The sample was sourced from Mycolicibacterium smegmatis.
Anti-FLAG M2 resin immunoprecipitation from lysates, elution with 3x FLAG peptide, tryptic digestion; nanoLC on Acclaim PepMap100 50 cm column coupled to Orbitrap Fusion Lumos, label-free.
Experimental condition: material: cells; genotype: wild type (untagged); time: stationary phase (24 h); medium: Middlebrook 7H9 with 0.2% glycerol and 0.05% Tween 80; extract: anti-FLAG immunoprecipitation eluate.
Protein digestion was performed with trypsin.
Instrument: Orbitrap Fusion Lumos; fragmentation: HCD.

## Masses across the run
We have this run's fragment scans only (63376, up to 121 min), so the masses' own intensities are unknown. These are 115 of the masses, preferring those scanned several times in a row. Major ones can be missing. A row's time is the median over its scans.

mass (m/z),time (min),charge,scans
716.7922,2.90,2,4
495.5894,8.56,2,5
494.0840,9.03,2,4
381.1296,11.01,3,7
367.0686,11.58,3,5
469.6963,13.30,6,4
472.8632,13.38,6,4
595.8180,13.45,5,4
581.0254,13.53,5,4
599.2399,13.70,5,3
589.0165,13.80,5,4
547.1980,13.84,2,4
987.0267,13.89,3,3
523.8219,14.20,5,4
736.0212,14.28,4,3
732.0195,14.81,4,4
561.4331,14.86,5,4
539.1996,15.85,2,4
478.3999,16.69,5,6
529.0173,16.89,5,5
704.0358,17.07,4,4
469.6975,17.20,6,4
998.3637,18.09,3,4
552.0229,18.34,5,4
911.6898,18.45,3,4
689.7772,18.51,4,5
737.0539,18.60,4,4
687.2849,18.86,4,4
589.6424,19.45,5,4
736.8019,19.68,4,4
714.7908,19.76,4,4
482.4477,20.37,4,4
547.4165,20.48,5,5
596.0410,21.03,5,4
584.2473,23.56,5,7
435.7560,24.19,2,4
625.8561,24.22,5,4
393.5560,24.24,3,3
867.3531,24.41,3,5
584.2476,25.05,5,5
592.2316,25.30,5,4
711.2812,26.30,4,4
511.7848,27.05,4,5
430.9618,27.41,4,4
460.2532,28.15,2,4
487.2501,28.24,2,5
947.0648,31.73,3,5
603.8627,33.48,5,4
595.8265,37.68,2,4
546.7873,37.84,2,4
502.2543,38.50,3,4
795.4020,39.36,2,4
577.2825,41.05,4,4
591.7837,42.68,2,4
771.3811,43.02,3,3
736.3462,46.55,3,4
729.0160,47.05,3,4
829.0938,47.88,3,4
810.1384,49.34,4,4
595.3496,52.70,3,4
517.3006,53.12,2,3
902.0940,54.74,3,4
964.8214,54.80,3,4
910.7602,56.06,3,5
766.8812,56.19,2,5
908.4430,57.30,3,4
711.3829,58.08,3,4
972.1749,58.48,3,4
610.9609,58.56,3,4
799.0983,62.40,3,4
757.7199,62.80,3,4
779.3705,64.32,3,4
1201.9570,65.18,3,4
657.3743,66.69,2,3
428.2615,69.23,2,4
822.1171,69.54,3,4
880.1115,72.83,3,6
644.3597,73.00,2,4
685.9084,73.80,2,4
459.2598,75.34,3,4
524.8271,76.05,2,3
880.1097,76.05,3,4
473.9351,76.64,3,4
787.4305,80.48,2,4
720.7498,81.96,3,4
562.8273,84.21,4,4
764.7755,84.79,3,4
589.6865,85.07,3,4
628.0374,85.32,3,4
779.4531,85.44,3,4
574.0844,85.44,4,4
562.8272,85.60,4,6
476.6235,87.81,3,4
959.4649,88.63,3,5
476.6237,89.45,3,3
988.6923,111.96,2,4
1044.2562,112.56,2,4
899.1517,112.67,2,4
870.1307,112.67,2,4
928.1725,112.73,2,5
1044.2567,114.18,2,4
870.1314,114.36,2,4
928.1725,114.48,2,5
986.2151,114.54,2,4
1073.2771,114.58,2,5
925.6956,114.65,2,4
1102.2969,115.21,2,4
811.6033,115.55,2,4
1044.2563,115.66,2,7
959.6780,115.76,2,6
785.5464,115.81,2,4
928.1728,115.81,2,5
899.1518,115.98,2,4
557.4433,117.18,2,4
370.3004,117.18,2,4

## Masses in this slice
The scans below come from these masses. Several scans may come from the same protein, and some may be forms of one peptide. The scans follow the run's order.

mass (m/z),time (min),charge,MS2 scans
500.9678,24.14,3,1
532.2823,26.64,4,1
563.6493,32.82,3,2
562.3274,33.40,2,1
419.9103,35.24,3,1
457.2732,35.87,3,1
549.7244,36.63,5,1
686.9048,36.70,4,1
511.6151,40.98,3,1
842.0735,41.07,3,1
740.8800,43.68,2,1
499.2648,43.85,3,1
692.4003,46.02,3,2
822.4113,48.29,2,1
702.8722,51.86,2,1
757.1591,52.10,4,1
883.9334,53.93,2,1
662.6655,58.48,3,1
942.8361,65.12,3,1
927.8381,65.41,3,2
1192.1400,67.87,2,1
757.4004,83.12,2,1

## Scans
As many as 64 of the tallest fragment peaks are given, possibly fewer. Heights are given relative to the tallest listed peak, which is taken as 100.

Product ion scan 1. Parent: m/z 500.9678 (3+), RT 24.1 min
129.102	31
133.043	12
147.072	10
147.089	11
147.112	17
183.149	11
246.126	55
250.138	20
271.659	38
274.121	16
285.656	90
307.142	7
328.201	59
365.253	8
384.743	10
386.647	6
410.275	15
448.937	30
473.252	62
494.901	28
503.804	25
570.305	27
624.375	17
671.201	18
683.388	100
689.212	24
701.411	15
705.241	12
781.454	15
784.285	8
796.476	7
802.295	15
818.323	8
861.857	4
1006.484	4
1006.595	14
Fragment ions: 147.112 [y1] | 781.454 [y8] | 1006.595 [y10] | 503.804 [y10(2+)] | 624.375 [y13(2+)] | 448.937 [y14(3+)] | 701.411 [y15(2+)] | 129.102 [a2]
Match: VGPAAVPKGPLPQAAK, probability 90%

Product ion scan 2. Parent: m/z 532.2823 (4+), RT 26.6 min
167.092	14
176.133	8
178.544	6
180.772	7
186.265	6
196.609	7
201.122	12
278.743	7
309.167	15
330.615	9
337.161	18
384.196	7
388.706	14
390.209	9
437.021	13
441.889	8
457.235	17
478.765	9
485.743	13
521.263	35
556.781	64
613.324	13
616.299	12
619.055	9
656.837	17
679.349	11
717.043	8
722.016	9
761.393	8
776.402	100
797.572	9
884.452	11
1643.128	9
Fragment ions: 390.209 [y4] | 679.349 [y7] | 776.402 [y8] | 388.706 [y8(2+)] | 457.235 [y9(2+)] | 485.743 [y10(2+)] | 521.263 [y11(2+)] | 556.781 [y12(2+)] | 613.324 [y13(2+)] | 656.837 [y14(2+)] | 884.452 [b9-NH3] | 201.122 [int. SL] | 337.161 [int. AAGH]
Match: TKLNVNGSSLAAGHPFAATGGR, probability 90%

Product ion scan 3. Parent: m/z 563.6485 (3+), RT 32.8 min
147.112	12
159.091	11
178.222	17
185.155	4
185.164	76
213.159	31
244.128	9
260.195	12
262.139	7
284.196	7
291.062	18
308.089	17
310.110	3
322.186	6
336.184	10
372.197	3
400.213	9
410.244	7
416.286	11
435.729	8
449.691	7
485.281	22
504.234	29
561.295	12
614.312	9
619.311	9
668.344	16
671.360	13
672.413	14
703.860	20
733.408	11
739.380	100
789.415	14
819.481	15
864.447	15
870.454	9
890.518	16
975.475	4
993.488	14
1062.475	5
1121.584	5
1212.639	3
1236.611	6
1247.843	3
Fragment ions: 147.112 [y1] | 672.413 [y5] | 819.481 [y6] | 410.244 [y6(2+)] | 890.518 [y7] | 372.197 [b3] | 485.281 [b4] | 671.360 [b5] | 336.184 [b5(2+)] | 400.213 [b6(2+)] | 870.454 [b7] | 435.729 [b7(2+)] | 159.091 [imm. W]
Match: RSQLWQAFQIQRK, probability 99%

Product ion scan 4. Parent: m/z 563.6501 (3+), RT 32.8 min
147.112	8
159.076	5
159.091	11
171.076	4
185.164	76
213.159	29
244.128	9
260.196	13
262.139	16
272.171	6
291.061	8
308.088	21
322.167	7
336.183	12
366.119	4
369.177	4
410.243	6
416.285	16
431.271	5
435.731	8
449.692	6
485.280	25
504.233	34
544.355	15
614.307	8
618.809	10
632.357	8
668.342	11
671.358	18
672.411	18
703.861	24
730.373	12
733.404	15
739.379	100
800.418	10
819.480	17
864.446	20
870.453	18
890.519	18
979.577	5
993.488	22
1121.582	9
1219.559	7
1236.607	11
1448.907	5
The same precursor as scan 3 and at about the same time. Recurring here: that scan's b5(2+), b7, b7(2+), y1, y5, y6, y6(2+) and y7.
Fragment ions: 147.112 [y1] | 431.271 [y3] | 544.355 [y4] | 672.411 [y5] | 819.480 [y6] | 410.243 [y6(2+)] | 890.519 [y7] | 485.280 [b4] | 671.358 [b5] | 336.183 [b5(2+)] | 870.453 [b7] | 435.731 [b7(2+)] | 159.091 [imm. W]
Match: RSQLWQAFQIQRK, probability 99%

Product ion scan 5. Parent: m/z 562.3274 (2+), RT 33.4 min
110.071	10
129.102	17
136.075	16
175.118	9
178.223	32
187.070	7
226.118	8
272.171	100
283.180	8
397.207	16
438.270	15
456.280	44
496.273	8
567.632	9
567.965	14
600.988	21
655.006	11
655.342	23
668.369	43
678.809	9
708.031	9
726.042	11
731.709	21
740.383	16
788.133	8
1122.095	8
Fragment ions: none made
Match: no reliable match

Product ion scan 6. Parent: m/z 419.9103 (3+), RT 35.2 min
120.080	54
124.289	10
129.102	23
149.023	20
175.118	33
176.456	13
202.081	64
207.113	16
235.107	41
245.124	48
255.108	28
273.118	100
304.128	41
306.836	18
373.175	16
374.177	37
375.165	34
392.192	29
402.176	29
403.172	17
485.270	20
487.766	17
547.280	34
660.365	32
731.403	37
Fragment ions: 175.118 [y1] | 547.280 [y5] | 660.365 [y6] | 731.403 [y7] | 487.766 [y9(2+)] | 273.118 [y2-NH3]
Match: LGLDKALGSIDR, probability 90%

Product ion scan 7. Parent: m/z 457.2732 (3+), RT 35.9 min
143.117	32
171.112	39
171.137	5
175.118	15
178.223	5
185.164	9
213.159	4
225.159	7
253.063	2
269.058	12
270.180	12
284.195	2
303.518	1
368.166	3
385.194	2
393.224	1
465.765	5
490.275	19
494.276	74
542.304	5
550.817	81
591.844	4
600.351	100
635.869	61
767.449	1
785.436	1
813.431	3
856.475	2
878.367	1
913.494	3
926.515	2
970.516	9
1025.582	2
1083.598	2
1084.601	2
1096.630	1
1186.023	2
Fragment ions: 175.118 [y1] | 393.224 [y3] | 490.275 [y4] | 465.765 [y8(2+)] | 494.276 [y9(2+)] | 550.817 [y10(2+)] | 600.351 [y11(2+)] | 635.869 [y12(2+)] | 171.112 [b2] | 270.180 [b3] | 767.449 [b8] | 856.475 [y7-NH3] | 913.494 [y8-NH3] | 970.516 [y9-NH3] | 1083.598 [y10-NH3] | 542.304 [y10-NH3(2+)] | 591.844 [y11-NH3(2+)] | 143.117 [a2] | 185.164 [int. VL-CO] | 213.159 [int. VL] | 284.195 [int. AVL] | 385.194 [int. GGNR] | 1084.601 [y10-NH3 isotope]
Match: VAVLGGNRIPFAR, probability 99%

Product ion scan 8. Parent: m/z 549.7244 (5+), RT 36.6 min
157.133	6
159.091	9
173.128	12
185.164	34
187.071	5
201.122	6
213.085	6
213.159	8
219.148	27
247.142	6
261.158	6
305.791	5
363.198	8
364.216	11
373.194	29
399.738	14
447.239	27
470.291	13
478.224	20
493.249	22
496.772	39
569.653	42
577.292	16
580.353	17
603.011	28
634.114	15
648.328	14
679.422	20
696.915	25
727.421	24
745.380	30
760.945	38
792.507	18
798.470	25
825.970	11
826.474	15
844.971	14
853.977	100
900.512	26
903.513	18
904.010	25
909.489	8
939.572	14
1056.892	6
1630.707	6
Fragment ions: 798.470 [y7] | 399.738 [y7(2+)] | 696.915 [y12(2+)] | 760.945 [y14(2+)] | 853.977 [y16(2+)] | 569.653 [y16(3+)] | 903.513 [y17(2+)] | 213.159 [b2] | 580.353 [b6] | 679.422 [b7] | 792.507 [b8] | 939.572 [b9] | 470.291 [b9(2+)] | 844.971 [y16-H2O(2+)] | 185.164 [a2] | 187.071 [int. GE] | 219.148 [int. FV-CO] | 247.142 [int. FV] | 261.158 [int. IF] | 904.010 [y17(2+) isotope]
Match: VIGRPGVIFVGEGAPNRVKPLLAQEK, probability 90%
Looks chimeric with: HGARPAGVFVVTDGKPVWEPAVDSTR/5 at m/z 550.49, with 363.198 [y3] | 478.224 [y4] | 577.292 [y5] | 648.328 [y6] | 745.380 [y7]

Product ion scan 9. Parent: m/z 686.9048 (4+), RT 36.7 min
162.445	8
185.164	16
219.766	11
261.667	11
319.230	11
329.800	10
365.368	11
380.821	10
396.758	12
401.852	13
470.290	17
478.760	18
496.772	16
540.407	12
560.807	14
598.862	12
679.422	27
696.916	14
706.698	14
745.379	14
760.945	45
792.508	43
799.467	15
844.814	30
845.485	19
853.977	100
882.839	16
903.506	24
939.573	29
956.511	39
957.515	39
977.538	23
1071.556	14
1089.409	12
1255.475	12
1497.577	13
Same neutral mass as scan 8, in a different charge state and at about the same time. The peaks in common include that scan's b7, b8, b9, b9(2+), y12(2+), y14(2+), y16(2+) and y17(2+).
Fragment ions: 696.916 [y12(2+)] | 760.945 [y14(2+)] | 853.977 [y16(2+)] | 903.506 [y17(2+)] | 844.814 [y24(3+)] | 679.422 [b7] | 792.508 [b8] | 396.758 [b8(2+)] | 939.573 [b9] | 470.290 [b9(2+)] | 185.164 [a2]
Match: VIGRPGVIFVGEGAPNRVKPLLAQEK, probability 90%

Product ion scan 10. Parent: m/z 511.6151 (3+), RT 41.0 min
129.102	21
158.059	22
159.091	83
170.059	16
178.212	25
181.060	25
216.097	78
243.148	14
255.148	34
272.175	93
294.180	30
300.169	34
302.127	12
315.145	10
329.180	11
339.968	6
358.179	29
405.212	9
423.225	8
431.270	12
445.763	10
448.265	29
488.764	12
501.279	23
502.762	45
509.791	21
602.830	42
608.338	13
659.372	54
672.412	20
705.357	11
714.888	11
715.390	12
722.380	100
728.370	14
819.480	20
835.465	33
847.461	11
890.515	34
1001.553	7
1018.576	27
Against scan 3, the neutral mass is about 156.10 Da lighter. Recurring here: that scan's y5, y6 and y7. Moved by the same mass: that scan's b3 to 216.097 (b2 here), b4 to 329.180 (b3 here).
Fragment ions: 431.270 [y3] | 672.412 [y5] | 819.480 [y6] | 890.515 [y7] | 445.763 [y7(2+)] | 1018.576 [y8] | 509.791 [y8(2+)] | 602.830 [y9(2+)] | 659.372 [y10(2+)] | 216.097 [b2] | 329.180 [b3] | 129.102 [y1-H2O] | 1001.553 [y8-NH3] | 501.279 [y8-NH3(2+)] | 714.888 [y11-NH3(2+)] | 272.175 [int. LW-CO] | 300.169 [int. LW] | 315.145 [int. WQ] | 159.091 [imm. W] | 715.390 [y11-NH3(2+) isotope]
Match: SQLWQAFQIQRK, probability 99%

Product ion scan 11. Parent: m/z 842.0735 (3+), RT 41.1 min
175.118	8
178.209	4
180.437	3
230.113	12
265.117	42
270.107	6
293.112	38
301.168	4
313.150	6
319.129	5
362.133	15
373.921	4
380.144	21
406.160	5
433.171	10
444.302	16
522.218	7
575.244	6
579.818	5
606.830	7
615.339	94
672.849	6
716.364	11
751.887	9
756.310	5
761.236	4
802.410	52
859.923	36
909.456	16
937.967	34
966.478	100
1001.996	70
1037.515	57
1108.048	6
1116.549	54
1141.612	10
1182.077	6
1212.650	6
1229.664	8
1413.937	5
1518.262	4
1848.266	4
Fragment ions: 175.118 [y1] | 444.302 [y3] | 579.818 [y10(2+)] | 1229.664 [y11] | 615.339 [y11(2+)] | 672.849 [y12(2+)] | 716.364 [y13(2+)] | 751.887 [y14(2+)] | 802.410 [y15(2+)] | 859.923 [y16(2+)] | 909.456 [y17(2+)] | 937.967 [y18(2+)] | 966.478 [y19(2+)] | 1001.996 [y20(2+)] | 1037.515 [y21(2+)] | 1116.549 [y23(2+)] | 293.112 [b2] | 380.144 [b3] | 522.218 [b5] | 1141.612 [y10-NH3] | 1212.650 [y11-NH3] | 606.830 [y11-NH3(2+)] | 362.133 [b3-H2O] | 433.171 [b4-H2O] | 575.244 [b6-H2O] | 265.117 [a2] | 230.113 [int. SAA]
Match: YESAAAGGVDTASDAPIAFGNDLRR, probability 99%

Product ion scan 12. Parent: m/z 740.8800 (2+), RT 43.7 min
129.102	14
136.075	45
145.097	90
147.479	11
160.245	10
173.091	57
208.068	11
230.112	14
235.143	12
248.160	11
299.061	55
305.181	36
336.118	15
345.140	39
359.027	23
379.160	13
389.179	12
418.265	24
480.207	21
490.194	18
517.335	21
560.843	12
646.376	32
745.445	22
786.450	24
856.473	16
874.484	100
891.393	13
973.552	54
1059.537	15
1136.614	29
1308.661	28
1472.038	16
Fragment ions: 248.160 [y2] | 305.181 [y3] | 418.265 [y4] | 517.335 [y5] | 646.376 [y6] | 745.445 [y7] | 874.484 [y8] | 973.552 [y9] | 1136.614 [y10] | 1308.661 [y12] | 173.091 [b2] | 230.112 [b3] | 345.140 [b4] | 129.102 [y1-H2O] | 856.473 [y8-H2O] | 490.194 [b5-H2O] | 145.097 [a2] | 336.118 [int. GDY] | 136.075 [imm. Y]
Match: TAGDYVEVEVLGTK, probability 99%

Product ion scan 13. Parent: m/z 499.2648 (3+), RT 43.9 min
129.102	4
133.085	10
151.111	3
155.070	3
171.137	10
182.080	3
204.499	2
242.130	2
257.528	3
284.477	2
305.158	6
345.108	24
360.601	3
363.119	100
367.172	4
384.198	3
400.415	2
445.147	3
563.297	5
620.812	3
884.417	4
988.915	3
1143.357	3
Fragment ions: 884.417 [y8] | 563.297 [y10(2+)] | 620.812 [y11(2+)] | 129.102 [y1-H2O] | 384.198 [b8-NH3(2+)]
Match: AALDKLGDDGFFVK, probability 60%

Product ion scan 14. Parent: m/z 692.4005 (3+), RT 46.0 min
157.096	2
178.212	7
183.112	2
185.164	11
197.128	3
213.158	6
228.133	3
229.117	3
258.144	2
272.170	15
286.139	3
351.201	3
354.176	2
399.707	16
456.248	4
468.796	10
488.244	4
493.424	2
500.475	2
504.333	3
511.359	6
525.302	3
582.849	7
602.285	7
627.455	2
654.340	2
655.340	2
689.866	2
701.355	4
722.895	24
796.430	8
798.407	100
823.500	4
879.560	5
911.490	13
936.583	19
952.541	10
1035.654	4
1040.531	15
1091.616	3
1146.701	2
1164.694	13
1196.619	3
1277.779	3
Fragment ions: 272.170 [y2] | 488.244 [y4] | 602.285 [y5] | 701.355 [y6] | 798.407 [y7] | 399.707 [y7(2+)] | 911.490 [y8] | 456.248 [y8(2+)] | 1040.531 [y9] | 1196.619 [y11] | 213.158 [b2] | 511.359 [b5] | 879.560 [b9] | 936.583 [b10] | 468.796 [b10(2+)] | 1035.654 [b11] | 1164.694 [b12] | 582.849 [b12(2+)] | 1277.779 [b13] | 689.866 [y13-H2O(2+)] | 185.164 [a2] | 157.096 [int. VG] | 197.128 [int. PV] | 229.117 [int. VE] | 258.144 [int. SLG] | 286.139 [int. GVE] | 525.302 [int. PASLGV]
Match: LVGKLPASLGVEIPVNSEPR, probability 99%

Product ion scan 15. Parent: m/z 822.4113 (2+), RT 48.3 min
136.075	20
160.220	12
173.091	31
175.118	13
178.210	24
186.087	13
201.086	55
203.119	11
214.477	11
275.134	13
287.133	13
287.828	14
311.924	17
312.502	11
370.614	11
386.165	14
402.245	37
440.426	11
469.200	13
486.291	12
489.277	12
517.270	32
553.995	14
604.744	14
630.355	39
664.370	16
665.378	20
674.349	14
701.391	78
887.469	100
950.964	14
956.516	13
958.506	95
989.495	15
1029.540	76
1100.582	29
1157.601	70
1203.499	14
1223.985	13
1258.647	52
Fragment ions: 175.118 [y1] | 402.245 [y3] | 517.270 [y4] | 630.355 [y5] | 701.391 [y6] | 887.469 [y7] | 958.506 [y8] | 1029.540 [y9] | 1100.582 [y10] | 1157.601 [y11] | 1258.647 [y12] | 201.086 [b2] | 386.165 [b4] | 469.200 [b5-H2O] | 173.091 [a2] | 186.087 [int. GQ] | 287.133 [int. GQT]
Match: AEGQTGAAAWALDNLR, probability 99%

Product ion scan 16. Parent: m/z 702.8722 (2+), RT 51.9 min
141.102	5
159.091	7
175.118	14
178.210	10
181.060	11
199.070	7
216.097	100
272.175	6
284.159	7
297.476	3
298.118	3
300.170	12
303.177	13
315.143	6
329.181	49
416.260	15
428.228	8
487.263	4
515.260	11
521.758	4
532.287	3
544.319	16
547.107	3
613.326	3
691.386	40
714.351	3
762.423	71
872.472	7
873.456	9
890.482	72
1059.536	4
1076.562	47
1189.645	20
Relative to scan 10, the neutral mass is about 128.09 Da lighter. Shared peaks include scan 10's b2 and b3. Moved by the same mass: that scan's y3 to 303.177 (y2 here), y5 to 544.319 (y4 here), y6 to 691.386 (y5 here), y7 to 762.423 (y6 here), y8 to 890.482 (y7 here).
Fragment ions: 175.118 [y1] | 303.177 [y2] | 416.260 [y3] | 544.319 [y4] | 691.386 [y5] | 762.423 [y6] | 890.482 [y7] | 1076.562 [y8] | 1189.645 [y9] | 216.097 [b2] | 329.181 [b3] | 515.260 [b4] | 714.351 [b6] | 873.456 [y7-NH3] | 1059.536 [y8-NH3] | 199.070 [b2-NH3] | 487.263 [a4] | 272.175 [int. LW-CO] | 300.170 [int. LW] | 315.143 [int. WQ] | 428.228 [int. QLW] | 159.091 [imm. W]
Match: SQLWQAFQIQR, probability 99%

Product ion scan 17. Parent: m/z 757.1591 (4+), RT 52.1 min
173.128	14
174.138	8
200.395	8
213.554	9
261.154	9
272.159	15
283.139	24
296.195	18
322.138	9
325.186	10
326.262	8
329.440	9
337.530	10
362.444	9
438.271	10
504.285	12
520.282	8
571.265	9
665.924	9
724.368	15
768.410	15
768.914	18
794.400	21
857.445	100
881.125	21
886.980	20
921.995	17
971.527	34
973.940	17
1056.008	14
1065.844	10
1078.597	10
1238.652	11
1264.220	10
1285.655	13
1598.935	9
Fragment ions: 768.410 [y14(2+)] | 921.995 [y17(2+)] | 971.527 [y18(2+)] | 1078.597 [y20(2+)] | 1285.655 [y24(2+)] | 857.445 [y24(3+)] | 881.125 [y25(3+)] | 296.195 [b3-H2O] | 438.271 [b5-H2O] | 173.128 [a2] | 272.159 [int. SLA] | 325.186 [int. NLP] | 768.914 [y14(2+) isotope]
Match: LSLAAPDDSTIVAHVGAEQNLPLLRPGDR, probability 60%

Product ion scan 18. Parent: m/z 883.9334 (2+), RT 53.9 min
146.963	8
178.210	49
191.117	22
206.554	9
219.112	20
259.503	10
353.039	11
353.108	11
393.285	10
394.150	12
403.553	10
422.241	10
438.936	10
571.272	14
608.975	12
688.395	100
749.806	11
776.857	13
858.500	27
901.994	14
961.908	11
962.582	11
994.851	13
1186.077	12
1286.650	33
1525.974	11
Fragment ions: 688.395 [y6] | 858.500 [y8] | 1286.650 [y12] | 219.112 [b2] | 191.117 [a2]
Match: AFFDPSDEGIPITTTR, probability 90%

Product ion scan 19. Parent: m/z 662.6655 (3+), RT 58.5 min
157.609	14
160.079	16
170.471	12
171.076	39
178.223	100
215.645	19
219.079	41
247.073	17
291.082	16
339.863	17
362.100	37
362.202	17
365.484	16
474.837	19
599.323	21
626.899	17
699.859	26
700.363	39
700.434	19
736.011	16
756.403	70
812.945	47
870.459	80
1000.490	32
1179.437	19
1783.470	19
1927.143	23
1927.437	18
Fragment ions: 1000.490 [y8] | 699.859 [y11(2+)] | 756.403 [y12(2+)] | 812.945 [y13(2+)] | 870.459 [y14(2+)] | 247.073 [b2] | 362.100 [b3] | 219.079 [a2] | 700.363 [y11(2+) isotope]
Match: DMDLLERLPEEEVELR, probability 90%

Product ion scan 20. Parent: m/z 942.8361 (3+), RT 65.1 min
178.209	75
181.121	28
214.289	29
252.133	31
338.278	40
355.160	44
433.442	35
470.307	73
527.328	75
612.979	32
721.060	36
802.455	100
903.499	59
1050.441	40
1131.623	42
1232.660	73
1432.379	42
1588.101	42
Fragment ions: 470.307 [y4] | 527.328 [y5] | 802.455 [y7] | 903.499 [y8] | 1131.623 [y10] | 1232.660 [y11]
Match: VSIDAPTGDVATVPATVTDLTFQGPVVR, probability 60%

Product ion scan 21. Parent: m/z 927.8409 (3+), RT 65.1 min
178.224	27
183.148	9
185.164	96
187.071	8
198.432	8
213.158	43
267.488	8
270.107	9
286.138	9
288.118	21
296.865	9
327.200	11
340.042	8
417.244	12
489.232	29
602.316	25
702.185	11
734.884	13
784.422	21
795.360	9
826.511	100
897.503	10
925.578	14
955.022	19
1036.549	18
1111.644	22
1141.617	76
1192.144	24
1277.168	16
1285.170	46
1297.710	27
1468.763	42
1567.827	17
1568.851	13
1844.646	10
Fragment ions: 417.244 [y3] | 826.511 [y7] | 925.578 [y8] | 1111.644 [y10] | 1297.710 [y12] | 1468.763 [y14] | 734.884 [y14(2+)] | 1567.827 [y15] | 784.422 [y15(2+)] | 897.503 [y17(2+)] | 955.022 [y18(2+)] | 1036.549 [y19(2+)] | 1141.617 [y21(2+)] | 1192.144 [y22(2+)] | 1285.170 [y24(2+)] | 213.158 [b2] | 185.164 [a2] | 187.071 [int. GE] | 270.107 [int. GET-H2O] | 286.138 [int. VGE] | 288.118 [int. GET] | 489.232 [int. PIYD] | 602.316 [int. PIYDI]
Match: LVGETPIYDIIVGNGEGEVPLAKLER, probability 99%

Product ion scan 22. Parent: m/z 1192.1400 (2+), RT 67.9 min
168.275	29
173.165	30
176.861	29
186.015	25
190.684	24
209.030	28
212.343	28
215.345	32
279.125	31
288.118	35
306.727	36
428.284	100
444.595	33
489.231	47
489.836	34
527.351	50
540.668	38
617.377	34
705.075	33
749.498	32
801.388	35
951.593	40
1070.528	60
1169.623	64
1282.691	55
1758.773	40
Fragment ions: 428.284 [y4] | 527.351 [y5] | 1282.691 [y13] | 288.118 [int. GET] | 489.231 [int. PIYD]
Match: LVGETPIYDIIVGNGEGEVPLAK, probability 60%

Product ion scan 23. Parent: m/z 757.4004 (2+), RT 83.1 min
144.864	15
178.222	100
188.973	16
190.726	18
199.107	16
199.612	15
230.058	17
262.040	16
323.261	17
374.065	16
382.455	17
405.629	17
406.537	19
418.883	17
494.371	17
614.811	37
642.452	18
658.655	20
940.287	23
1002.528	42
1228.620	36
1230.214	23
Fragment ions: 1228.620 [y10] | 614.811 [y10(2+)] | 1002.528 [b9]
Match: ATLPETFLEAFFK, probability 60%

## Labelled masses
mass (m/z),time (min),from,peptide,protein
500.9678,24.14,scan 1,VGPAAVPKGPLPQAAK,Conserved transmembrane protein (I7FPJ5)
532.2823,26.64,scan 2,TKLNVNGSSLAAGHPFAATGGR,3-ketoacyl-CoA thiolase (A0QPE8)
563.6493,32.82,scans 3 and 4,RSQLWQAFQIQRK,Conserved transmembrane protein (I7FPJ5)
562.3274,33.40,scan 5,no label,-
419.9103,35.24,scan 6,LGLDKALGSIDR,3-ketoacyl-CoA thiolase (A0QPE8)
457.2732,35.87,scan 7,VAVLGGNRIPFAR,3-ketoacyl-CoA thiolase (A0QPE8)
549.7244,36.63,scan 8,VIGRPGVIFVGEGAPNRVKPLLAQEK,Conserved transmembrane protein (I7FPJ5)
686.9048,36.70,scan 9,VIGRPGVIFVGEGAPNRVKPLLAQEK,Conserved transmembrane protein (I7FPJ5)
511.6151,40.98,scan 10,SQLWQAFQIQRK,Conserved transmembrane protein (I7FPJ5)
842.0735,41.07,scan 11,YESAAAGGVDTASDAPIAFGNDLRR,3-ketoacyl-CoA thiolase (A0QPE8)
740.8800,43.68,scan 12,TAGDYVEVEVLGTK,potA
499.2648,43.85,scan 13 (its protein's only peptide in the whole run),AALDKLGDDGFFVK (uncertain),"pckG, if the peptide is right (rests on one peptide)"
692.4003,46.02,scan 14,LVGKLPASLGVEIPVNSEPR,3-ketoacyl-CoA thiolase (A0QPE8)
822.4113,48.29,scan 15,AEGQTGAAAWALDNLR,Conserved transmembrane protein (I7FPJ5)
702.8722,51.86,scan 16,SQLWQAFQIQR,Conserved transmembrane protein (I7FPJ5)
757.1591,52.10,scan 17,LSLAAPDDSTIVAHVGAEQNLPLLRPGDR (uncertain),"potA, if the peptide is right"
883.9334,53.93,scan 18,AFFDPSDEGIPITTTR,Uncharacterized protein (I7G0C1)
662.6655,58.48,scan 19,DMDLLERLPEEEVELR,Transmembrane protein (A0QVR6)
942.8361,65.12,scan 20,VSIDAPTGDVATVPATVTDLTFQGPVVR (uncertain),"potA, if the peptide is right"
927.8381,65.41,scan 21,LVGETPIYDIIVGNGEGEVPLAKLER,Conserved transmembrane protein (I7FPJ5)
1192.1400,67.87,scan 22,LVGETPIYDIIVGNGEGEVPLAK (uncertain),"Conserved transmembrane protein (I7FPJ5), if the peptide is right"
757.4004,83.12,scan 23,ATLPETFLEAFFK (uncertain),"Uncharacterized protein (I7G0C1), if the peptide is right"

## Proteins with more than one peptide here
- Scans 1, 3, 4, 8, 9, 10, 15, 16 and 21: 7 peptides of Conserved transmembrane protein (MSMEI_4186, I7FPJ5). These scans cover residues 29-41, 104-119, 140-165, 171-196 and 224-239 of its 250 residues. Scan 22 may belong here too.
- Scans 2, 6, 7, 11 and 14: 5 peptides of 3-ketoacyl-CoA thiolase (MSMEG_0373, A0QPE8). These scans cover residues 9-21, 112-136, 153-172 and 359-392 of its 432 residues.